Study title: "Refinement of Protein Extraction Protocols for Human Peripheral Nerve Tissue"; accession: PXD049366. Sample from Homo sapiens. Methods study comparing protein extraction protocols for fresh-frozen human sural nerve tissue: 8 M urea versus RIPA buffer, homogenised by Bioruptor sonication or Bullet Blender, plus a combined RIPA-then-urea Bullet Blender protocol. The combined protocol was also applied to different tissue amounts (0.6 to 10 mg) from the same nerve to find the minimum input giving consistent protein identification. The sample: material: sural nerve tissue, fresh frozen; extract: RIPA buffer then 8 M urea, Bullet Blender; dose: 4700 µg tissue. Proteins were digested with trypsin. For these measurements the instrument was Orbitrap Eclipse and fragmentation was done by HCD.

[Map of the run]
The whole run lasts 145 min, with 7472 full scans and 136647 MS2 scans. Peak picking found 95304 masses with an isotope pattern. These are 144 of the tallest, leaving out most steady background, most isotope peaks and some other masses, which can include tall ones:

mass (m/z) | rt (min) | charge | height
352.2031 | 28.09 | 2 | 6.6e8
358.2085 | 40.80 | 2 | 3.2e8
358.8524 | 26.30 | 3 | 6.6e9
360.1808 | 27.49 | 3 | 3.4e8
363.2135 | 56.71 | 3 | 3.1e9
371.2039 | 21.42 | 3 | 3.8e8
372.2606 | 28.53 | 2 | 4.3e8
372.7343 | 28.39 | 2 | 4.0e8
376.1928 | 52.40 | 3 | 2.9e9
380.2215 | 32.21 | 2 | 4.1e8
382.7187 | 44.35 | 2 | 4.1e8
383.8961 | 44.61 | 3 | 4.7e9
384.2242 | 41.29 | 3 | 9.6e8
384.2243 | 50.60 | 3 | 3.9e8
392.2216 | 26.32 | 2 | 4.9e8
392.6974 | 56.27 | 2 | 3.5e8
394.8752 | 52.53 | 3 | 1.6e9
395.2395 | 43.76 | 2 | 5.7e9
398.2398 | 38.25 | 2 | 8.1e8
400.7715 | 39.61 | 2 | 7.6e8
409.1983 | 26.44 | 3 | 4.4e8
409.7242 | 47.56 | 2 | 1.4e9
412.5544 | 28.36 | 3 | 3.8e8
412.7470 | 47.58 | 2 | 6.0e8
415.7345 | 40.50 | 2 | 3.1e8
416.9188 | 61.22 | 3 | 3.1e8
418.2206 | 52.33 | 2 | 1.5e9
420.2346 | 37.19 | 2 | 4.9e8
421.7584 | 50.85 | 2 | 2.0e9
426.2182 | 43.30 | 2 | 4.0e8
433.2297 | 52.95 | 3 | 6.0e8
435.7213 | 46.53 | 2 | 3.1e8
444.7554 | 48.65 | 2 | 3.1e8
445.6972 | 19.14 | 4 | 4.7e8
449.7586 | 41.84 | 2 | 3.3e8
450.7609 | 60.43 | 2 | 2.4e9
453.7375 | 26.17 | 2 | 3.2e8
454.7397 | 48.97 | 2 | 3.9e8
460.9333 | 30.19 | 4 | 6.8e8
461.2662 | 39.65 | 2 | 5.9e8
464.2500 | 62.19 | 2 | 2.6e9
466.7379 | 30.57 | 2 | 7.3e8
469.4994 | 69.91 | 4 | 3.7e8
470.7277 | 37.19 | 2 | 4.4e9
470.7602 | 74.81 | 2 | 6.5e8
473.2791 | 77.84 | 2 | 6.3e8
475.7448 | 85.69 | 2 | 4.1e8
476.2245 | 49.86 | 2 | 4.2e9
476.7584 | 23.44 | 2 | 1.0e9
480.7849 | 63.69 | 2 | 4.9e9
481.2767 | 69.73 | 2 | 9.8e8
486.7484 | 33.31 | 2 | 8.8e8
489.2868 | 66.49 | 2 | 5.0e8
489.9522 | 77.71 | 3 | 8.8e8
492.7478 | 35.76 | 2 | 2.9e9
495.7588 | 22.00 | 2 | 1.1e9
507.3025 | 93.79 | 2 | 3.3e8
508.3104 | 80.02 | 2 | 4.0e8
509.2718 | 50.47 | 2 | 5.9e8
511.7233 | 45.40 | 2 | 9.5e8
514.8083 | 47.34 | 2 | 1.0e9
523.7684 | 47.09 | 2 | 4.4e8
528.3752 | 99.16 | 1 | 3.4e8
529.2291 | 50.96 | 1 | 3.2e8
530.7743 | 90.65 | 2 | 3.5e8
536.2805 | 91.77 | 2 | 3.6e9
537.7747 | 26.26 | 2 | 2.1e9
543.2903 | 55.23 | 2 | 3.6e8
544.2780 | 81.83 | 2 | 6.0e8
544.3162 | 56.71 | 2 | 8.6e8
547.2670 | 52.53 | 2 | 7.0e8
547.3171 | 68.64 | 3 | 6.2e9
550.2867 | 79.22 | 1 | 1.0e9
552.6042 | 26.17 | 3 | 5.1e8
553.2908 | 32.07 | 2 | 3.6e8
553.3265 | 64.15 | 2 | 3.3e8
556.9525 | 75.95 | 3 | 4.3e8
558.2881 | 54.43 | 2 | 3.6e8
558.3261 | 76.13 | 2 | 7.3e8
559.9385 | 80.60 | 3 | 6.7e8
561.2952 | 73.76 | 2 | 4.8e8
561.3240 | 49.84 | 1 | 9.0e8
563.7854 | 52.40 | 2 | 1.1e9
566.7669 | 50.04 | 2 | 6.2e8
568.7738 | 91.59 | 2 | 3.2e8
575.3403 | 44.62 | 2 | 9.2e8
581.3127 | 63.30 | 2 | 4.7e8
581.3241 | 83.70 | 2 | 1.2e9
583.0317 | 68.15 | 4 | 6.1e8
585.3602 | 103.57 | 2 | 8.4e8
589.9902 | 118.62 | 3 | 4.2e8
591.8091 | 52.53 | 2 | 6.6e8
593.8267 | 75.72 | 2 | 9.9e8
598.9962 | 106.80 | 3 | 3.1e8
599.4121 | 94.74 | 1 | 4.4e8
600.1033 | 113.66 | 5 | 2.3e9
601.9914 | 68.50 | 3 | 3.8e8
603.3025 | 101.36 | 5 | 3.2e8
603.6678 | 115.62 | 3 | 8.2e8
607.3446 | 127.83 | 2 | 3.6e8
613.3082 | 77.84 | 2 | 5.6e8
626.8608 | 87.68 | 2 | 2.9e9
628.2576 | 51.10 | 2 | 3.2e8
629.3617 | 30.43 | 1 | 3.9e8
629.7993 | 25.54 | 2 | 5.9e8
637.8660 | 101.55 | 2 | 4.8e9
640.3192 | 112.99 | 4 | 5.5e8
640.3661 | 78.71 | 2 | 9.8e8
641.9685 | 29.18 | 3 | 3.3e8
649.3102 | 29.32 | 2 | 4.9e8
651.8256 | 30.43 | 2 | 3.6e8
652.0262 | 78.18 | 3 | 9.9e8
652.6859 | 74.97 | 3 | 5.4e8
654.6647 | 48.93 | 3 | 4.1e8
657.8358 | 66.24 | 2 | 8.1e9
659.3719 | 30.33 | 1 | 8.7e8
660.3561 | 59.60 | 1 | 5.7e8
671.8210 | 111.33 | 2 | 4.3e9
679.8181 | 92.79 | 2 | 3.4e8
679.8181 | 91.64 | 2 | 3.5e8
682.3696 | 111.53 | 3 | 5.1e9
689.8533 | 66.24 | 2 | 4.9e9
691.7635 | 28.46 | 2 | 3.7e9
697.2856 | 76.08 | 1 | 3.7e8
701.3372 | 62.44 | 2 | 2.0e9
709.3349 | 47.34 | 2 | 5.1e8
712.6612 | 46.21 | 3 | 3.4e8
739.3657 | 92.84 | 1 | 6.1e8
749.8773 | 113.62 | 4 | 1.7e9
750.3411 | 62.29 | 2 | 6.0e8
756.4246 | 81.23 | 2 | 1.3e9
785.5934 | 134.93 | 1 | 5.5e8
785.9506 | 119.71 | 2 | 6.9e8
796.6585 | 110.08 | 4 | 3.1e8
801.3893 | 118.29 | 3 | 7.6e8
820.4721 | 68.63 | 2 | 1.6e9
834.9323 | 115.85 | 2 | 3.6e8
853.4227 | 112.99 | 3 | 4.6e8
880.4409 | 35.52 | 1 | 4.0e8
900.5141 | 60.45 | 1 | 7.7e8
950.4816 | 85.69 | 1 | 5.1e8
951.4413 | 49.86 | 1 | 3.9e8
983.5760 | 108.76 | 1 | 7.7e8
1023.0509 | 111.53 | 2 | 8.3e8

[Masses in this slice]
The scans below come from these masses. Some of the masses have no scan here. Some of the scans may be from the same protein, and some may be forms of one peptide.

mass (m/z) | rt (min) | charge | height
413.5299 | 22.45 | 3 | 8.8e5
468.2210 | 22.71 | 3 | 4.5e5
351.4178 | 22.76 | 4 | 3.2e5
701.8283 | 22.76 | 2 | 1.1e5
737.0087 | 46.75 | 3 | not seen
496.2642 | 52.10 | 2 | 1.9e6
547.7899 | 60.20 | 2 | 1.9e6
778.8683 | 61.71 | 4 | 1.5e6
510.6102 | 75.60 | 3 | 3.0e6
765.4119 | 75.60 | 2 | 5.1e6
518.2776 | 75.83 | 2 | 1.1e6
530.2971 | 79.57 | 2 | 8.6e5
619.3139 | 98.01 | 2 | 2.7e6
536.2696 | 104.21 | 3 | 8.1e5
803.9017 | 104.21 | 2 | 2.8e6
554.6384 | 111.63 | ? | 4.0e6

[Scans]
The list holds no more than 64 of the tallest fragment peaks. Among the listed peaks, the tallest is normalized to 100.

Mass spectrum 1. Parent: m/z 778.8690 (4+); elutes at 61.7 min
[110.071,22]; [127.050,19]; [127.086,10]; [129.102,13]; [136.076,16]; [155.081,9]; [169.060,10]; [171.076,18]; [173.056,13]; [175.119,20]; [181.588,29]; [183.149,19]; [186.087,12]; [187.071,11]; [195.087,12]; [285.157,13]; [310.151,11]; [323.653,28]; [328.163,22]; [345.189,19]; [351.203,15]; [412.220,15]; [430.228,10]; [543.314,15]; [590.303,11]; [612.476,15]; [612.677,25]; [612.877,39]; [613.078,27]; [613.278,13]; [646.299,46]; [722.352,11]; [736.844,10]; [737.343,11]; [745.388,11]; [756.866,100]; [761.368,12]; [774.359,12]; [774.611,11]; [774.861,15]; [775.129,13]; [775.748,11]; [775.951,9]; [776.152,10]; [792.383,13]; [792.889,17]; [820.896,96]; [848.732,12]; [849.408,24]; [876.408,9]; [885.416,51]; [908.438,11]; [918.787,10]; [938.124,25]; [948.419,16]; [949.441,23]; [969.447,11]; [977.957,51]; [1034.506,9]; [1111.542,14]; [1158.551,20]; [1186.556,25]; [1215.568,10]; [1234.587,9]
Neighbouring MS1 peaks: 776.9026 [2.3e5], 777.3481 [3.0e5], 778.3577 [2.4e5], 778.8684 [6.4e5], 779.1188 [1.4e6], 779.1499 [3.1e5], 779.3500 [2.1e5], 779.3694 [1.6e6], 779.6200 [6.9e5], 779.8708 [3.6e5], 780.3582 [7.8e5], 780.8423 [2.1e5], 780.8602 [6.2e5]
Labelled peaks: 756.87 is y(15) 2+; 820.90 is y(17) 2+; 885.42 is y(18) 2+; 977.96 is y(20) 2+; 646.30 is y(6); 323.65 is y(6) 2+; 1186.56 is y(12); 949.44 is y(19) 2+; 328.16 is y(3)-NH3; 110.07 is imm H; 175.12 is y(1); 1158.55 is b(12); 345.19 is y(3); 171.08 is internal-P[+15.9949]G; 792.89 is y(16) 2+ iso1; 948.42 is b(10); 774.86 is p-NH3 4+ iso1; 1111.54 is y(23) 2+; 173.06 is b(2); 792.38 is y(16) 2+; 186.09 is internal-QG; 195.09 is internal-GH; 848.73 is y(26) 3+; 774.61 is p-NH3 4+; 187.07 is internal-EG; 969.45 is y(20)-NH3 2+; 722.35 is y(22) 3+; 590.30 is internal-PIGHQG; 737.34 is b(15) 2+ iso1; 918.79 is y(28) 3+; 169.06 is internal-EG-H2O; 736.84 is b(15) 2+; 127.09 is internal-GP-CO; 1215.57 is b(13); 876.41 is y(18)-H2O 2+; 155.08 is internal-GP; 1034.51 is y(21) 2+
Best hit: GDEGPIGHQGPIGQEGAP[+15.9949]GRP[+15.9949]GSP[+15.9949]GLP[+15.9949]GMP[+15.9949]GR, probability 0.65 or GDEGPIGHQGPIGQEGAP[+15.9949]GRP[+15.9949]GSP[+15.9949]GLPGM[+15.9949]P[+15.9949]GR, probability 0.05 or another sequence or form, probability 0.30
Positional isomers that this scan does not fully resolve.
From: Collagen alpha-2(IV) chain (COL4A2, P08572), if the peptide is right

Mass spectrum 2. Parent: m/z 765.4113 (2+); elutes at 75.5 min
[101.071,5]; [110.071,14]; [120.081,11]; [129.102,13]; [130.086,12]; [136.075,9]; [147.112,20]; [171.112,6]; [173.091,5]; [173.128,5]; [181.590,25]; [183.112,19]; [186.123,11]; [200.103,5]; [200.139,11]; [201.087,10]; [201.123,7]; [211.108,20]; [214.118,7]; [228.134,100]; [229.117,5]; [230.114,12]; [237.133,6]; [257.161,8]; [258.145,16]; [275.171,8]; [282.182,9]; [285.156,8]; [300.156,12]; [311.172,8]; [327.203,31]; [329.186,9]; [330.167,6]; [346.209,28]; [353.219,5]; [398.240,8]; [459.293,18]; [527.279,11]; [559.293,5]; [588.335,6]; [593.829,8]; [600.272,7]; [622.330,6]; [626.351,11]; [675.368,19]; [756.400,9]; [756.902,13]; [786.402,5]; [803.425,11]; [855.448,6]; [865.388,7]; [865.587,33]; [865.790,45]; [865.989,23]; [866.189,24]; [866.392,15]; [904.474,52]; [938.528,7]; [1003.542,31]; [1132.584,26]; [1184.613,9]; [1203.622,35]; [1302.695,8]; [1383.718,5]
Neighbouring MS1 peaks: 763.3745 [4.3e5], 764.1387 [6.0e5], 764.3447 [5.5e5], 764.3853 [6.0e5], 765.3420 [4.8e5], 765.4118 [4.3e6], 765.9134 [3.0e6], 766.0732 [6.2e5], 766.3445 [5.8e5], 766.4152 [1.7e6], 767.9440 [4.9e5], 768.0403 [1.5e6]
Labelled peaks: 228.13 is b(2); 904.47 is y(8); 1203.62 is y(11); 1003.54 is y(9); 327.20 is b(3); 346.21 is y(3); 1132.58 is y(10); 211.11 is b(2)-NH3; 147.11 is y(1); 183.11 is internal-VT-H2O; 675.37 is y(6); 459.29 is y(4); 258.15 is y(2)-NH3; 129.10 is y(1)-H2O; 756.90 is p-NH3 2+; 300.16 is internal-VAE; 230.11 is internal-TQ; 130.09 is y(1)-NH3; 803.43 is y(7); 626.35 is b(6); 200.14 is a(2); 186.12 is internal-NV-CO; 527.28 is b(5); 201.09 is internal-AE; 756.40 is p-H2O 2+; 1184.61 is b(11); 329.19 is y(3)-NH3; 275.17 is y(2); 1302.70 is y(12); 257.16 is y(2)-H2O; 398.24 is b(4); 285.16 is internal-NVA; 201.12 is internal-VT; 214.12 is internal-NV; 330.17 is internal-EVT; 171.11 is internal-VA; 588.34 is y(5); 173.13 is internal-VT-CO; 229.12 is internal-EV; 1383.72 is b(13); 200.10 is internal-AQ; 101.07 is imm Q; 173.09 is internal-AE-CO; 786.40 is y(7)-NH3
Best hit: LNVAEVTQSEIAQK, probability 0.99
From: Alpha-parvin (PARVA, Q9NVD7)

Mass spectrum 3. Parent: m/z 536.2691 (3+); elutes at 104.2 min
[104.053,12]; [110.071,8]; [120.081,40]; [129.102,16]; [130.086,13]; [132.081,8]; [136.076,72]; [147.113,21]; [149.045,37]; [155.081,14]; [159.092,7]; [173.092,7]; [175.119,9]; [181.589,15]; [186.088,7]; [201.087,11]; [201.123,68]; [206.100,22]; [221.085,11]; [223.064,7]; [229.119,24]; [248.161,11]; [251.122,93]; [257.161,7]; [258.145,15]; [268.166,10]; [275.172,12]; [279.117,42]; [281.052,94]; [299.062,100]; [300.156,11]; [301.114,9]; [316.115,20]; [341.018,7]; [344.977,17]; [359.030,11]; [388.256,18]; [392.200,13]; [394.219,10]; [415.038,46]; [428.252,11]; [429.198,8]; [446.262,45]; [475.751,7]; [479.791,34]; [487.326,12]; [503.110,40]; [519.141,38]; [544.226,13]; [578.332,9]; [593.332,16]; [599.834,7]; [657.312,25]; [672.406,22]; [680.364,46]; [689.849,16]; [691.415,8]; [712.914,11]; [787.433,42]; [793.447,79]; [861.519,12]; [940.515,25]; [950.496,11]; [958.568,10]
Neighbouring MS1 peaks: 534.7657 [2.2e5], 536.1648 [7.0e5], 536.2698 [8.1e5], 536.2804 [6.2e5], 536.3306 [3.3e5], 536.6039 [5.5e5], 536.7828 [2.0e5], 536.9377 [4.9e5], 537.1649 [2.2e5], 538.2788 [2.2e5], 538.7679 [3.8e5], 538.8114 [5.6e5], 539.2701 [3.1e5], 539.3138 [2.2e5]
Labelled peaks: 136.08 is imm Y; 201.12 is a(2); 787.43 is y(7); 657.31 is b(6); 229.12 is b(2); 672.41 is y(6); 147.11 is y(1); 316.12 is internal-AED; 388.26 is y(3); 689.85 is y(12) 2+; 129.10 is y(1)-H2O; 258.15 is y(2)-NH3; 544.23 is b(5); 130.09 is y(1)-NH3; 275.17 is y(2); 487.33 is y(4); 300.16 is b(3); 950.50 is y(8); 394.22 is y(7) 2+; 301.11 is internal-DGQ; 429.20 is b(4); 257.16 is y(2)-H2O; 475.75 is y(8) 2+
Best hit: DLAEDLYDGQVLQK, probability 0.99
From: Alpha-parvin (PARVA, Q9NVD7)
Further peaks fit a co-eluting peptide: MFLSFPTTK [z=2] - 248.16 is y(2); 279.12 is b(2); 392.20 is b(3); 446.26 is y(4); 593.33 is y(5); 680.36 is y(6); 793.45 is y(7); 940.52 is y(8)

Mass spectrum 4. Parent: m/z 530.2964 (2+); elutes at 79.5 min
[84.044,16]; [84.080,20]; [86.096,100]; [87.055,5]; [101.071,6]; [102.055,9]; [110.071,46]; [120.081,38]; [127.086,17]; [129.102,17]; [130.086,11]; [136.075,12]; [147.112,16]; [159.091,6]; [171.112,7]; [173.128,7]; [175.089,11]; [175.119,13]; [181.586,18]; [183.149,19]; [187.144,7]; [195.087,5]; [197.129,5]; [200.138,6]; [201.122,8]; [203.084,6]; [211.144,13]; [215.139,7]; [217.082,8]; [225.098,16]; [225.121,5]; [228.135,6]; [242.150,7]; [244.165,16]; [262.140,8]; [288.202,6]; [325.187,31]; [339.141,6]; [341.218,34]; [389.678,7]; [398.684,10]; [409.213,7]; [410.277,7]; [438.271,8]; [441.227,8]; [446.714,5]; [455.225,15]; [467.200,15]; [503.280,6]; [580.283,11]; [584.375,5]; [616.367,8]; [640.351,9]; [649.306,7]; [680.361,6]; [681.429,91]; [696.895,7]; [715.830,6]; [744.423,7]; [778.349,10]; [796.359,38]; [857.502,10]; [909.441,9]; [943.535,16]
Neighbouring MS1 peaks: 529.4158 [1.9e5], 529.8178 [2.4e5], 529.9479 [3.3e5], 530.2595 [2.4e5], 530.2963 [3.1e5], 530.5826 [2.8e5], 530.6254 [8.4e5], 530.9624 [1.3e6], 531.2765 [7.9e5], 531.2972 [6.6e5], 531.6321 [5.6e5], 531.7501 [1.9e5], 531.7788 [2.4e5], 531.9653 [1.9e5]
Labelled peaks: 86.10 is imm L/I; 84.08 is imm K-NH3; 129.10 is y(1)-H2O; 84.04 is imm Q-NH3; 147.11 is y(1); 175.09 is a(2); 130.09 is y(1)-NH3; 857.50 is y(7); 262.14 is y(2); 616.37 is y(5); 744.42 is y(6); 203.08 is b(2); 101.07 is imm Q; 503.28 is y(4)
Best hit: AMLQLLQDK, probability 0.99
From: Interferon-induced GTP-binding protein Mx1 (MX1, P20591)

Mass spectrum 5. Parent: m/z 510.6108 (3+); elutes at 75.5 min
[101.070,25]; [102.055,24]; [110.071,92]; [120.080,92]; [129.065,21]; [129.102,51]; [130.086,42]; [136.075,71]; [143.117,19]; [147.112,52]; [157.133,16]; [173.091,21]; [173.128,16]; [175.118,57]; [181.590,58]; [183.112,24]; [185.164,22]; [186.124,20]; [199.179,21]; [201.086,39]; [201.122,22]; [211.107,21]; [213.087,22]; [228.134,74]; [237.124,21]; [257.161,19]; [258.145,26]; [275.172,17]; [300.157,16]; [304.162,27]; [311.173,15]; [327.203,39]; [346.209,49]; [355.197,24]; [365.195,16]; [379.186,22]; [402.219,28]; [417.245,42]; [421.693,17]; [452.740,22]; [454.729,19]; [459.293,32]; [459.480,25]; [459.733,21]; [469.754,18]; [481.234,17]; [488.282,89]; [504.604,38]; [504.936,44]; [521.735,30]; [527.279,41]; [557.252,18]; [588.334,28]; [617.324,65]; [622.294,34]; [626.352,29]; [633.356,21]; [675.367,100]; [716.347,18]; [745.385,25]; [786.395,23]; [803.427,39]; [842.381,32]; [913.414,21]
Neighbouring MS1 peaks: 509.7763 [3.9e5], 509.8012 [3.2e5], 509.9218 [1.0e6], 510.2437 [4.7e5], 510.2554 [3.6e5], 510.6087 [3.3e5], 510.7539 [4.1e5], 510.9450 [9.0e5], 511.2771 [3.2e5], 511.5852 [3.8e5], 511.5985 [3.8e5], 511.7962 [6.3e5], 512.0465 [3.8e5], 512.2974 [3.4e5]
Same neutral mass as scan 2, in a different charge state and at about the same time. Shared peaks include that scan's b(6), y(1), y(2), y(3), y(4), y(5), y(6) and y(7).
Labelled peaks: 675.37 is y(6); 228.13 is b(2); 147.11 is y(1); 129.10 is y(1)-H2O; 346.21 is y(3); 504.94 is p-NH3 3+; 130.09 is y(1)-NH3; 527.28 is b(5); 327.20 is b(3); 803.43 is y(7); 504.60 is p-H2O 3+; 459.29 is y(4); 626.35 is b(6); 588.33 is y(5); 402.22 is y(7) 2+; 258.15 is y(2)-NH3; 101.07 is imm Q; 102.06 is imm E; 786.40 is y(7)-NH3; 452.74 is y(8) 2+; 211.11 is b(2)-NH3; 257.16 is y(2)-H2O; 275.17 is y(2); 300.16 is internal-VAE
Best hit: LNVAEVTQSEIAQK, probability 0.99
From: Alpha-parvin (PARVA, Q9NVD7)

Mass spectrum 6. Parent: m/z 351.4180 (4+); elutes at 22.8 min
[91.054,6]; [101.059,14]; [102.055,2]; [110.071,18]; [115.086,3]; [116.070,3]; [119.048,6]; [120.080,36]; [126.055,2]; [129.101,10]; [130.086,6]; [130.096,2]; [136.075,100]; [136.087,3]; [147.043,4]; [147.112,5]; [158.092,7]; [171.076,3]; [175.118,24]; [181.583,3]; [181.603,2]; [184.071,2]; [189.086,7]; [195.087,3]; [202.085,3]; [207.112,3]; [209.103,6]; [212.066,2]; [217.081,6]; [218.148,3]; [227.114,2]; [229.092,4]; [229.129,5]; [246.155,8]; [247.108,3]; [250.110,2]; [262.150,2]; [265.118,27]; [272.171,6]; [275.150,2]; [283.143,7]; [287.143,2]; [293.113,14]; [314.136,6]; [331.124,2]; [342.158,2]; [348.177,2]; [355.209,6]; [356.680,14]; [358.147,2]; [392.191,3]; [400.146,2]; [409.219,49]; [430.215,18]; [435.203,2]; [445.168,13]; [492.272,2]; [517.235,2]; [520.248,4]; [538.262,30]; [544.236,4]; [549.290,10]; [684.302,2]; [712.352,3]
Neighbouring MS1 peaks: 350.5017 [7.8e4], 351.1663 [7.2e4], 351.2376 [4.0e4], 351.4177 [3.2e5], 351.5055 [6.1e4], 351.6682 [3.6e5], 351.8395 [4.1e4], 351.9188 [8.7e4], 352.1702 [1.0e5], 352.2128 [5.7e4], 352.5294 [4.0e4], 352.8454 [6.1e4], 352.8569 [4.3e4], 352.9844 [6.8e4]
Labelled peaks: 136.08 is imm Y; 120.08 is imm F; 430.22 is y(7) 2+; 110.07 is imm H; 356.68 is y(6) 2+; 445.17 is b(4); 549.29 is y(5); 129.10 is y(1)-H2O; 189.09 is a(2); 217.08 is b(2); 355.21 is y(3); 209.10 is internal-HA; 130.09 is y(1)-NH3; 147.11 is y(1); 544.24 is b(5); 229.09 is internal-NN; 712.35 is y(6); 218.15 is y(2); 195.09 is internal-GH; 331.12 is b(3); 287.14 is y(7) 3+; 102.06 is imm E; 275.15 is y(5) 2+; 492.27 is y(4)
Best hit: SENNVFYGHHAK, probability 0.99
From: WD repeat-containing protein 1 (WDR1, O75083)

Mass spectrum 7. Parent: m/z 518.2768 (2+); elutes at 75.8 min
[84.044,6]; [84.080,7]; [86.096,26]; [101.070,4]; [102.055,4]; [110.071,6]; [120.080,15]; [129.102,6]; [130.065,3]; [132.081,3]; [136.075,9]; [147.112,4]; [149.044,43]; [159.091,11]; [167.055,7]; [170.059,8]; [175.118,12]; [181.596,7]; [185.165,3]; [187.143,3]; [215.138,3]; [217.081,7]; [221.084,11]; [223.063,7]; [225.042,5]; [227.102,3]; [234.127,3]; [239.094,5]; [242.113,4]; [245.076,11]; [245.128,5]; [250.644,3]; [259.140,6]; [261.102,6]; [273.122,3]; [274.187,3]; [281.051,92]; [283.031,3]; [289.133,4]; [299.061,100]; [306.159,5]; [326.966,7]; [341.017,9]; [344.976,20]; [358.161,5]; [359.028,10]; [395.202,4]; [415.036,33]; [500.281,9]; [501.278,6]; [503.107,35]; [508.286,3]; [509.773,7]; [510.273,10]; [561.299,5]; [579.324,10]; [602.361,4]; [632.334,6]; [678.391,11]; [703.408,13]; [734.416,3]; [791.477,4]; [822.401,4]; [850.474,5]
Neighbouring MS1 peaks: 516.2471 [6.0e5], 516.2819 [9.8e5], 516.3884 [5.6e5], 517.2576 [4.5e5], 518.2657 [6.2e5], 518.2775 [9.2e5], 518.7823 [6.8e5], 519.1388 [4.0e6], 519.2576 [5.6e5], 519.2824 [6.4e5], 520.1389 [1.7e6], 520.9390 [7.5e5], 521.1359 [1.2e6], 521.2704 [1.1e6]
Labelled peaks: 86.10 is imm L/I; 175.12 is y(1); 678.39 is y(6); 245.08 is b(2); 579.32 is y(5); 136.08 is imm Y; 217.08 is a(2); 84.04 is imm E-H2O; 358.16 is b(3); 395.20 is y(3); 102.06 is imm E; 791.48 is y(7); 508.29 is y(4)
Best hit: DEIVALGYR, probability 0.85 or another sequence or form, probability 0.15
From: Coatomer subunit delta (ARCN1, P48444)

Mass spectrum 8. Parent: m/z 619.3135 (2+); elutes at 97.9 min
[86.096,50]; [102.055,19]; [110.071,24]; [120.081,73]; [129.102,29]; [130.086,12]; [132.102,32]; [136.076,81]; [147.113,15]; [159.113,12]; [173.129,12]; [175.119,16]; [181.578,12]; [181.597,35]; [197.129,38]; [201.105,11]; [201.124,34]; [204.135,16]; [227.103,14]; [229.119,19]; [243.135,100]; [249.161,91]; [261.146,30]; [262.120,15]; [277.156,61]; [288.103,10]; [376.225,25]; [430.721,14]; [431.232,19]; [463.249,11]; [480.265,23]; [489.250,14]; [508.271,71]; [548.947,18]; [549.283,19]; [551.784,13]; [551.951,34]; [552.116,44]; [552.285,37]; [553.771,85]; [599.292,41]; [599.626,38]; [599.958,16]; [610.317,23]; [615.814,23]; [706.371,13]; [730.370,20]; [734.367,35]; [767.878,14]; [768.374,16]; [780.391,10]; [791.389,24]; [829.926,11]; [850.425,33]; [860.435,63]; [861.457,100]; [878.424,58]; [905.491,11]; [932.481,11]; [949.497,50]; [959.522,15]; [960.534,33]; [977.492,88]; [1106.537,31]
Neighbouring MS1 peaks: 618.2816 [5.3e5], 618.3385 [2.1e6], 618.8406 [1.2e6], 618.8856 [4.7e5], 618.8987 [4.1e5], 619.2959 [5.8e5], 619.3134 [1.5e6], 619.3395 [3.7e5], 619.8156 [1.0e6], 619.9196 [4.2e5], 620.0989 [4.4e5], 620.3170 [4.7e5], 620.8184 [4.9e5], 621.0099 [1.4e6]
Labelled peaks: 243.14 is y(2)-H2O; 977.49 is b(9); 553.77 is b(10) 2+; 120.08 is imm F; 508.27 is b(4); 878.42 is b(8); 949.50 is a(9); 86.10 is imm L/I; 734.37 is b(6); 850.43 is a(8); 132.10 is y(1); 1106.54 is b(10); 261.15 is y(2); 791.39 is b(7); 610.32 is p-H2O 2+; 730.37 is y(7); 102.06 is imm E; 489.25 is b(9) 2+; 706.37 is a(6)
Best hit: RFGFPEGSVEL, probability 0.99
From: Small ribosomal subunit protein uS3 (RPS3, P23396)

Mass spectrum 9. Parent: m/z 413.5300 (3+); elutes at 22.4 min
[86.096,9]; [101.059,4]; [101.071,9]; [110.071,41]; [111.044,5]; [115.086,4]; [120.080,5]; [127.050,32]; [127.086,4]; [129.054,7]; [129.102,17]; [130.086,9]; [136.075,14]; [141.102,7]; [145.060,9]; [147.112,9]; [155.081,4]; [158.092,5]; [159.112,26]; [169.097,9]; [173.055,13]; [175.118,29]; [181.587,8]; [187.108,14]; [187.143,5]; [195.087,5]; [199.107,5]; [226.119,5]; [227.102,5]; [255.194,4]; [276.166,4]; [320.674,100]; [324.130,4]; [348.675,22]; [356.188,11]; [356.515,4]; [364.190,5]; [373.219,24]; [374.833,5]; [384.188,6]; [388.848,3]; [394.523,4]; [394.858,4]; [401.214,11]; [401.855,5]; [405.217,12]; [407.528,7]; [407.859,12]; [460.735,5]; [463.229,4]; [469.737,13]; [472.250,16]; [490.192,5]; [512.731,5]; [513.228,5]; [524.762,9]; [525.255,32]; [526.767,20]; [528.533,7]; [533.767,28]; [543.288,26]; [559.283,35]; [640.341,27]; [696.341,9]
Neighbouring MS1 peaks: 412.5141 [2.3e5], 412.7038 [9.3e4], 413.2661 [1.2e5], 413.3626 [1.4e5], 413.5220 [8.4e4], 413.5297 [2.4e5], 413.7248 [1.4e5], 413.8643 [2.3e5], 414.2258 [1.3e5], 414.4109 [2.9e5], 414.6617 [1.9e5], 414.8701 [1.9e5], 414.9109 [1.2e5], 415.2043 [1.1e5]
Labelled peaks: 110.07 is imm H; 559.28 is y(5); 525.26 is y(9)-NH3 2+; 175.12 is y(1); 533.77 is y(9) 2+; 373.22 is y(3); 348.68 is y(6) 2+; 173.06 is b(2); 469.74 is y(8) 2+; 405.22 is y(7) 2+; 696.34 is y(6); 145.06 is a(2); 101.07 is imm Q; 86.10 is imm L/I; 524.76 is y(9)-H2O 2+; 407.53 is p-H2O 3+; 199.11 is internal-PT; 158.09 is y(1)-NH3; 460.74 is y(8)-H2O 2+; 227.10 is internal-EP; 195.09 is internal-HG; 394.86 is y(10) 3+ iso1; 276.17 is y(2); 394.52 is y(10) 3+; 324.13 is internal-HGE
Best hit: GDQELHGEPTR, probability 0.99
From: Cell adhesion molecule 3 (CADM3, Q8N126)
Further peaks fit a co-eluting peptide: VSPAAPER [z=2] - 187.11 is b(2); 401.21 is y(3); 472.25 is y(4); 543.29 is y(5); 640.34 is y(6)

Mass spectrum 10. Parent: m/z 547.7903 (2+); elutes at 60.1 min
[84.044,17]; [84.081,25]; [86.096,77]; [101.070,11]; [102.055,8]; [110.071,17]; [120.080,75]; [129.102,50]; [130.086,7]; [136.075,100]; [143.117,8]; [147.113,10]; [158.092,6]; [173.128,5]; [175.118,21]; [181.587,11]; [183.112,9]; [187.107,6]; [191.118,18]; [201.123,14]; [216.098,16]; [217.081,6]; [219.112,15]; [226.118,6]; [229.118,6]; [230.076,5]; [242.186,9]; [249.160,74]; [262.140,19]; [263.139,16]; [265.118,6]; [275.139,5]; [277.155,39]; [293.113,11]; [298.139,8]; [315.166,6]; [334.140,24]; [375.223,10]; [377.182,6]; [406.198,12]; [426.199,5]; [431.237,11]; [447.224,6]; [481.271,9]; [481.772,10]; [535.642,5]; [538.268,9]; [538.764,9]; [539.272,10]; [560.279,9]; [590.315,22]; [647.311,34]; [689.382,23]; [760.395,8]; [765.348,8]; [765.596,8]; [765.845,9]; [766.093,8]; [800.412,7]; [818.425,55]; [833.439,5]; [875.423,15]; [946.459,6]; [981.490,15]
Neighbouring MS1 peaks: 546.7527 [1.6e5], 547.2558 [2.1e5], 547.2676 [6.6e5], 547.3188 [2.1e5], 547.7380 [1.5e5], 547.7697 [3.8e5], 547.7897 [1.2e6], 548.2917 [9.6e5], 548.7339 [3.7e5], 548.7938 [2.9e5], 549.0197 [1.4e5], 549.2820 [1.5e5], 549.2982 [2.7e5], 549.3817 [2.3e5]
Labelled peaks: 136.08 is imm Y; 86.10 is imm L/I; 249.16 is a(2); 818.43 is y(7); 277.16 is b(2); 84.08 is imm K-NH3; 689.38 is y(6); 590.32 is y(5); 262.14 is y(2); 84.04 is imm E-H2O; 216.10 is internal-SQ; 981.49 is y(8); 201.12 is internal-EV-CO; 406.20 is b(3); 293.11 is internal-YE; 101.07 is imm Q; 375.22 is y(3); 481.77 is b(8) 2+ iso1; 539.27 is p-NH3 2+; 481.27 is b(8) 2+; 242.19 is internal-LK; 102.06 is imm E; 800.41 is y(7)-H2O; 315.17 is internal-VSQ; 229.12 is internal-EV; 265.12 is internal-YE-CO; 187.11 is internal-VS; 833.44 is b(7)
Best hit: LYEVSQLKD, probability 0.99
From: Cytosolic non-specific dipeptidase (CNDP2, Q96KP4)

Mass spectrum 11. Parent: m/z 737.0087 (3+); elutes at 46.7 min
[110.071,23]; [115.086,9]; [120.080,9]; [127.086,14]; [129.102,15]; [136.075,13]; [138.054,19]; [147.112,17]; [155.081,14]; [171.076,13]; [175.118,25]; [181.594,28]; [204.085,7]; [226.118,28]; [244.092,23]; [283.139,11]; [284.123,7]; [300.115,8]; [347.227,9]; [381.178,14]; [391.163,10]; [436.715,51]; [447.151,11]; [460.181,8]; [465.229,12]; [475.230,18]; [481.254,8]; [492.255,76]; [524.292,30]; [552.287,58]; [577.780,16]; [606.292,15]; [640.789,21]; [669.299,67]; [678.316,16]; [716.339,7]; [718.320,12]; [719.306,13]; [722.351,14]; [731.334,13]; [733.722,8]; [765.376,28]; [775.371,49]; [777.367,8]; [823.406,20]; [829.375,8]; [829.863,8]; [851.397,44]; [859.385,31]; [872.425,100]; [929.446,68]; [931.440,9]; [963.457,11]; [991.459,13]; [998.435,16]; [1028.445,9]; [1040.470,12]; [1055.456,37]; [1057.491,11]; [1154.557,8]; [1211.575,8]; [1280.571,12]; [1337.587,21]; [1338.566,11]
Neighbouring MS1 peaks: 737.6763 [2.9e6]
Labelled peaks: 872.43 is y(8); 492.26 is y(4); 929.45 is y(9); 669.30 is b(14) 2+; 552.29 is b(6); 436.72 is y(8) 2+; 775.37 is y(7); 851.40 is b(9); 1055.46 is b(11); 859.39 is b(18) 2+; 524.29 is a(6); 181.59 is y(3)-NH3 2+; 226.12 is internal-PQ; 175.12 is y(1); 640.79 is b(13) 2+; 1337.59 is b(14); 823.41 is a(9); 475.23 is y(4)-NH3; 577.78 is y(11) 2+; 998.44 is b(10); 678.32 is y(6); 606.29 is y(12) 2+; 722.35 is b(8); 381.18 is internal-PPGE; 155.08 is internal-GP; 127.09 is internal-GP-CO; 731.33 is p-NH3 3+; 991.46 is b(11)-CH4SO; 171.08 is internal-P[+15.9949]G; 1040.47 is y(10)-NH3; 465.23 is y(9) 2+; 1280.57 is b(13); 1057.49 is y(10); 283.14 is internal-GPQ; 447.15 is internal-P[+15.9949]GEM[+15.9949]; 120.08 is imm F; 829.38 is y(16) 2+; 1211.58 is y(12); 481.25 is b(5); 1154.56 is y(11); 284.12 is internal-PGE
Best hit: RGPP[+15.9949]GAP[+15.9949]GEM[+15.9949]GPQGPPGEP[+15.9949]GFR, probability 0.70 or another sequence or form, probability 0.30
From: Collagen alpha-2(IV) chain (COL4A2, P08572), if the peptide is right

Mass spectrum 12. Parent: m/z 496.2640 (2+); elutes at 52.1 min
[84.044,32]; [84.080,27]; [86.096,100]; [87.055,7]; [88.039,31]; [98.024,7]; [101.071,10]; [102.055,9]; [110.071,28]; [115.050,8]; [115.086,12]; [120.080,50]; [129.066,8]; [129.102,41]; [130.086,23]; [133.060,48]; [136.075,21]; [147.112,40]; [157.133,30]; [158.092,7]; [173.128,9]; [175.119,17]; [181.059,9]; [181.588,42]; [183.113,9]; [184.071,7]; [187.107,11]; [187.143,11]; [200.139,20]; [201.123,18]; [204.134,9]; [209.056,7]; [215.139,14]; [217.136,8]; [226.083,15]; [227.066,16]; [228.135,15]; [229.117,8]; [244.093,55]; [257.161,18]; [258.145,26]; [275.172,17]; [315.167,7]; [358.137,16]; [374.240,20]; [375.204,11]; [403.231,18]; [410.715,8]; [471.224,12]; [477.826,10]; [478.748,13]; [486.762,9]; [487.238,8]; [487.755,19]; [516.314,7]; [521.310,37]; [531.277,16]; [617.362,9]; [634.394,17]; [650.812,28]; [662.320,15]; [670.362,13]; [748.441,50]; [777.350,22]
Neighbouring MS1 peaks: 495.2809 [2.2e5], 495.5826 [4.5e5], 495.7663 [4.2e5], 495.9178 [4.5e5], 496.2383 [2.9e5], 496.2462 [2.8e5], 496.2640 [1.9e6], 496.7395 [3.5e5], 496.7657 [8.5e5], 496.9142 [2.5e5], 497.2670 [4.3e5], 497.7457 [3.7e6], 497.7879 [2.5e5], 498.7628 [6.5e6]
Labelled peaks: 86.10 is imm L/I; 244.09 is b(2); 120.08 is imm F; 748.44 is y(6); 129.10 is y(1)-H2O; 147.11 is y(1); 521.31 is y(4); 84.04 is imm Q-NH3; 88.04 is a(1); 84.08 is imm K-NH3; 258.15 is y(2)-NH3; 130.09 is y(1)-NH3; 200.14 is internal-NI-CO; 374.24 is y(3); 487.76 is p-NH3 2+; 257.16 is y(2)-H2O; 275.17 is y(2); 634.39 is y(5); 358.14 is b(3); 227.07 is b(2)-NH3; 226.08 is b(2)-H2O; 228.14 is internal-NI; 471.22 is b(4); 375.20 is internal-NIF; 101.07 is imm Q; 617.36 is y(5)-NH3; 87.06 is imm N
Best hit: DQNIFVQK, probability 0.99
From: Biliverdin reductase A (BLVRA, P53004)

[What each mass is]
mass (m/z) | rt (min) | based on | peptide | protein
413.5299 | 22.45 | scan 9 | GDQELHGEPTR | CADM3
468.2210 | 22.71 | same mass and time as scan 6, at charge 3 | SENNVFYGHHAK | WDR1
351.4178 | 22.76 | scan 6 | SENNVFYGHHAK | WDR1
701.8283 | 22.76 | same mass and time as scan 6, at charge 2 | SENNVFYGHHAK | WDR1
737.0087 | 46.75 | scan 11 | RGPP[+15.9949]GAP[+15.9949]GEM[+15.9949]GPQGPPGEP[+15.9949]GFR (uncertain) | COL4A2, if the peptide is right
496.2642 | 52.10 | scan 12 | DQNIFVQK | BLVRA
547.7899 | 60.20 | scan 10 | LYEVSQLKD | CNDP2
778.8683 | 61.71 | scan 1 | GDEGPIGHQGPIGQEGAP[+15.9949]GRP[+15.9949]GSP[+15.9949]GLP[+15.9949]GMP[+15.9949]GR (uncertain) | COL4A2, if the peptide is right
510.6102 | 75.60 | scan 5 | LNVAEVTQSEIAQK | PARVA
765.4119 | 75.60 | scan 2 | LNVAEVTQSEIAQK | PARVA
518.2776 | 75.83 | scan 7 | DEIVALGYR | ARCN1
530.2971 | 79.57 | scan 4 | AMLQLLQDK | MX1
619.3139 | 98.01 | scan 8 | RFGFPEGSVEL | RPS3
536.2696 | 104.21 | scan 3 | DLAEDLYDGQVLQK | PARVA
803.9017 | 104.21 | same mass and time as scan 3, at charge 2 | DLAEDLYDGQVLQK | PARVA
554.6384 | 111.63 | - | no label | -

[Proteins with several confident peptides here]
- Scans 2, 3 and 5: 2 peptides of Alpha-parvin (PARVA, Q9NVD7). These scans cover residues 118-131 and 141-154 of its 372 residues.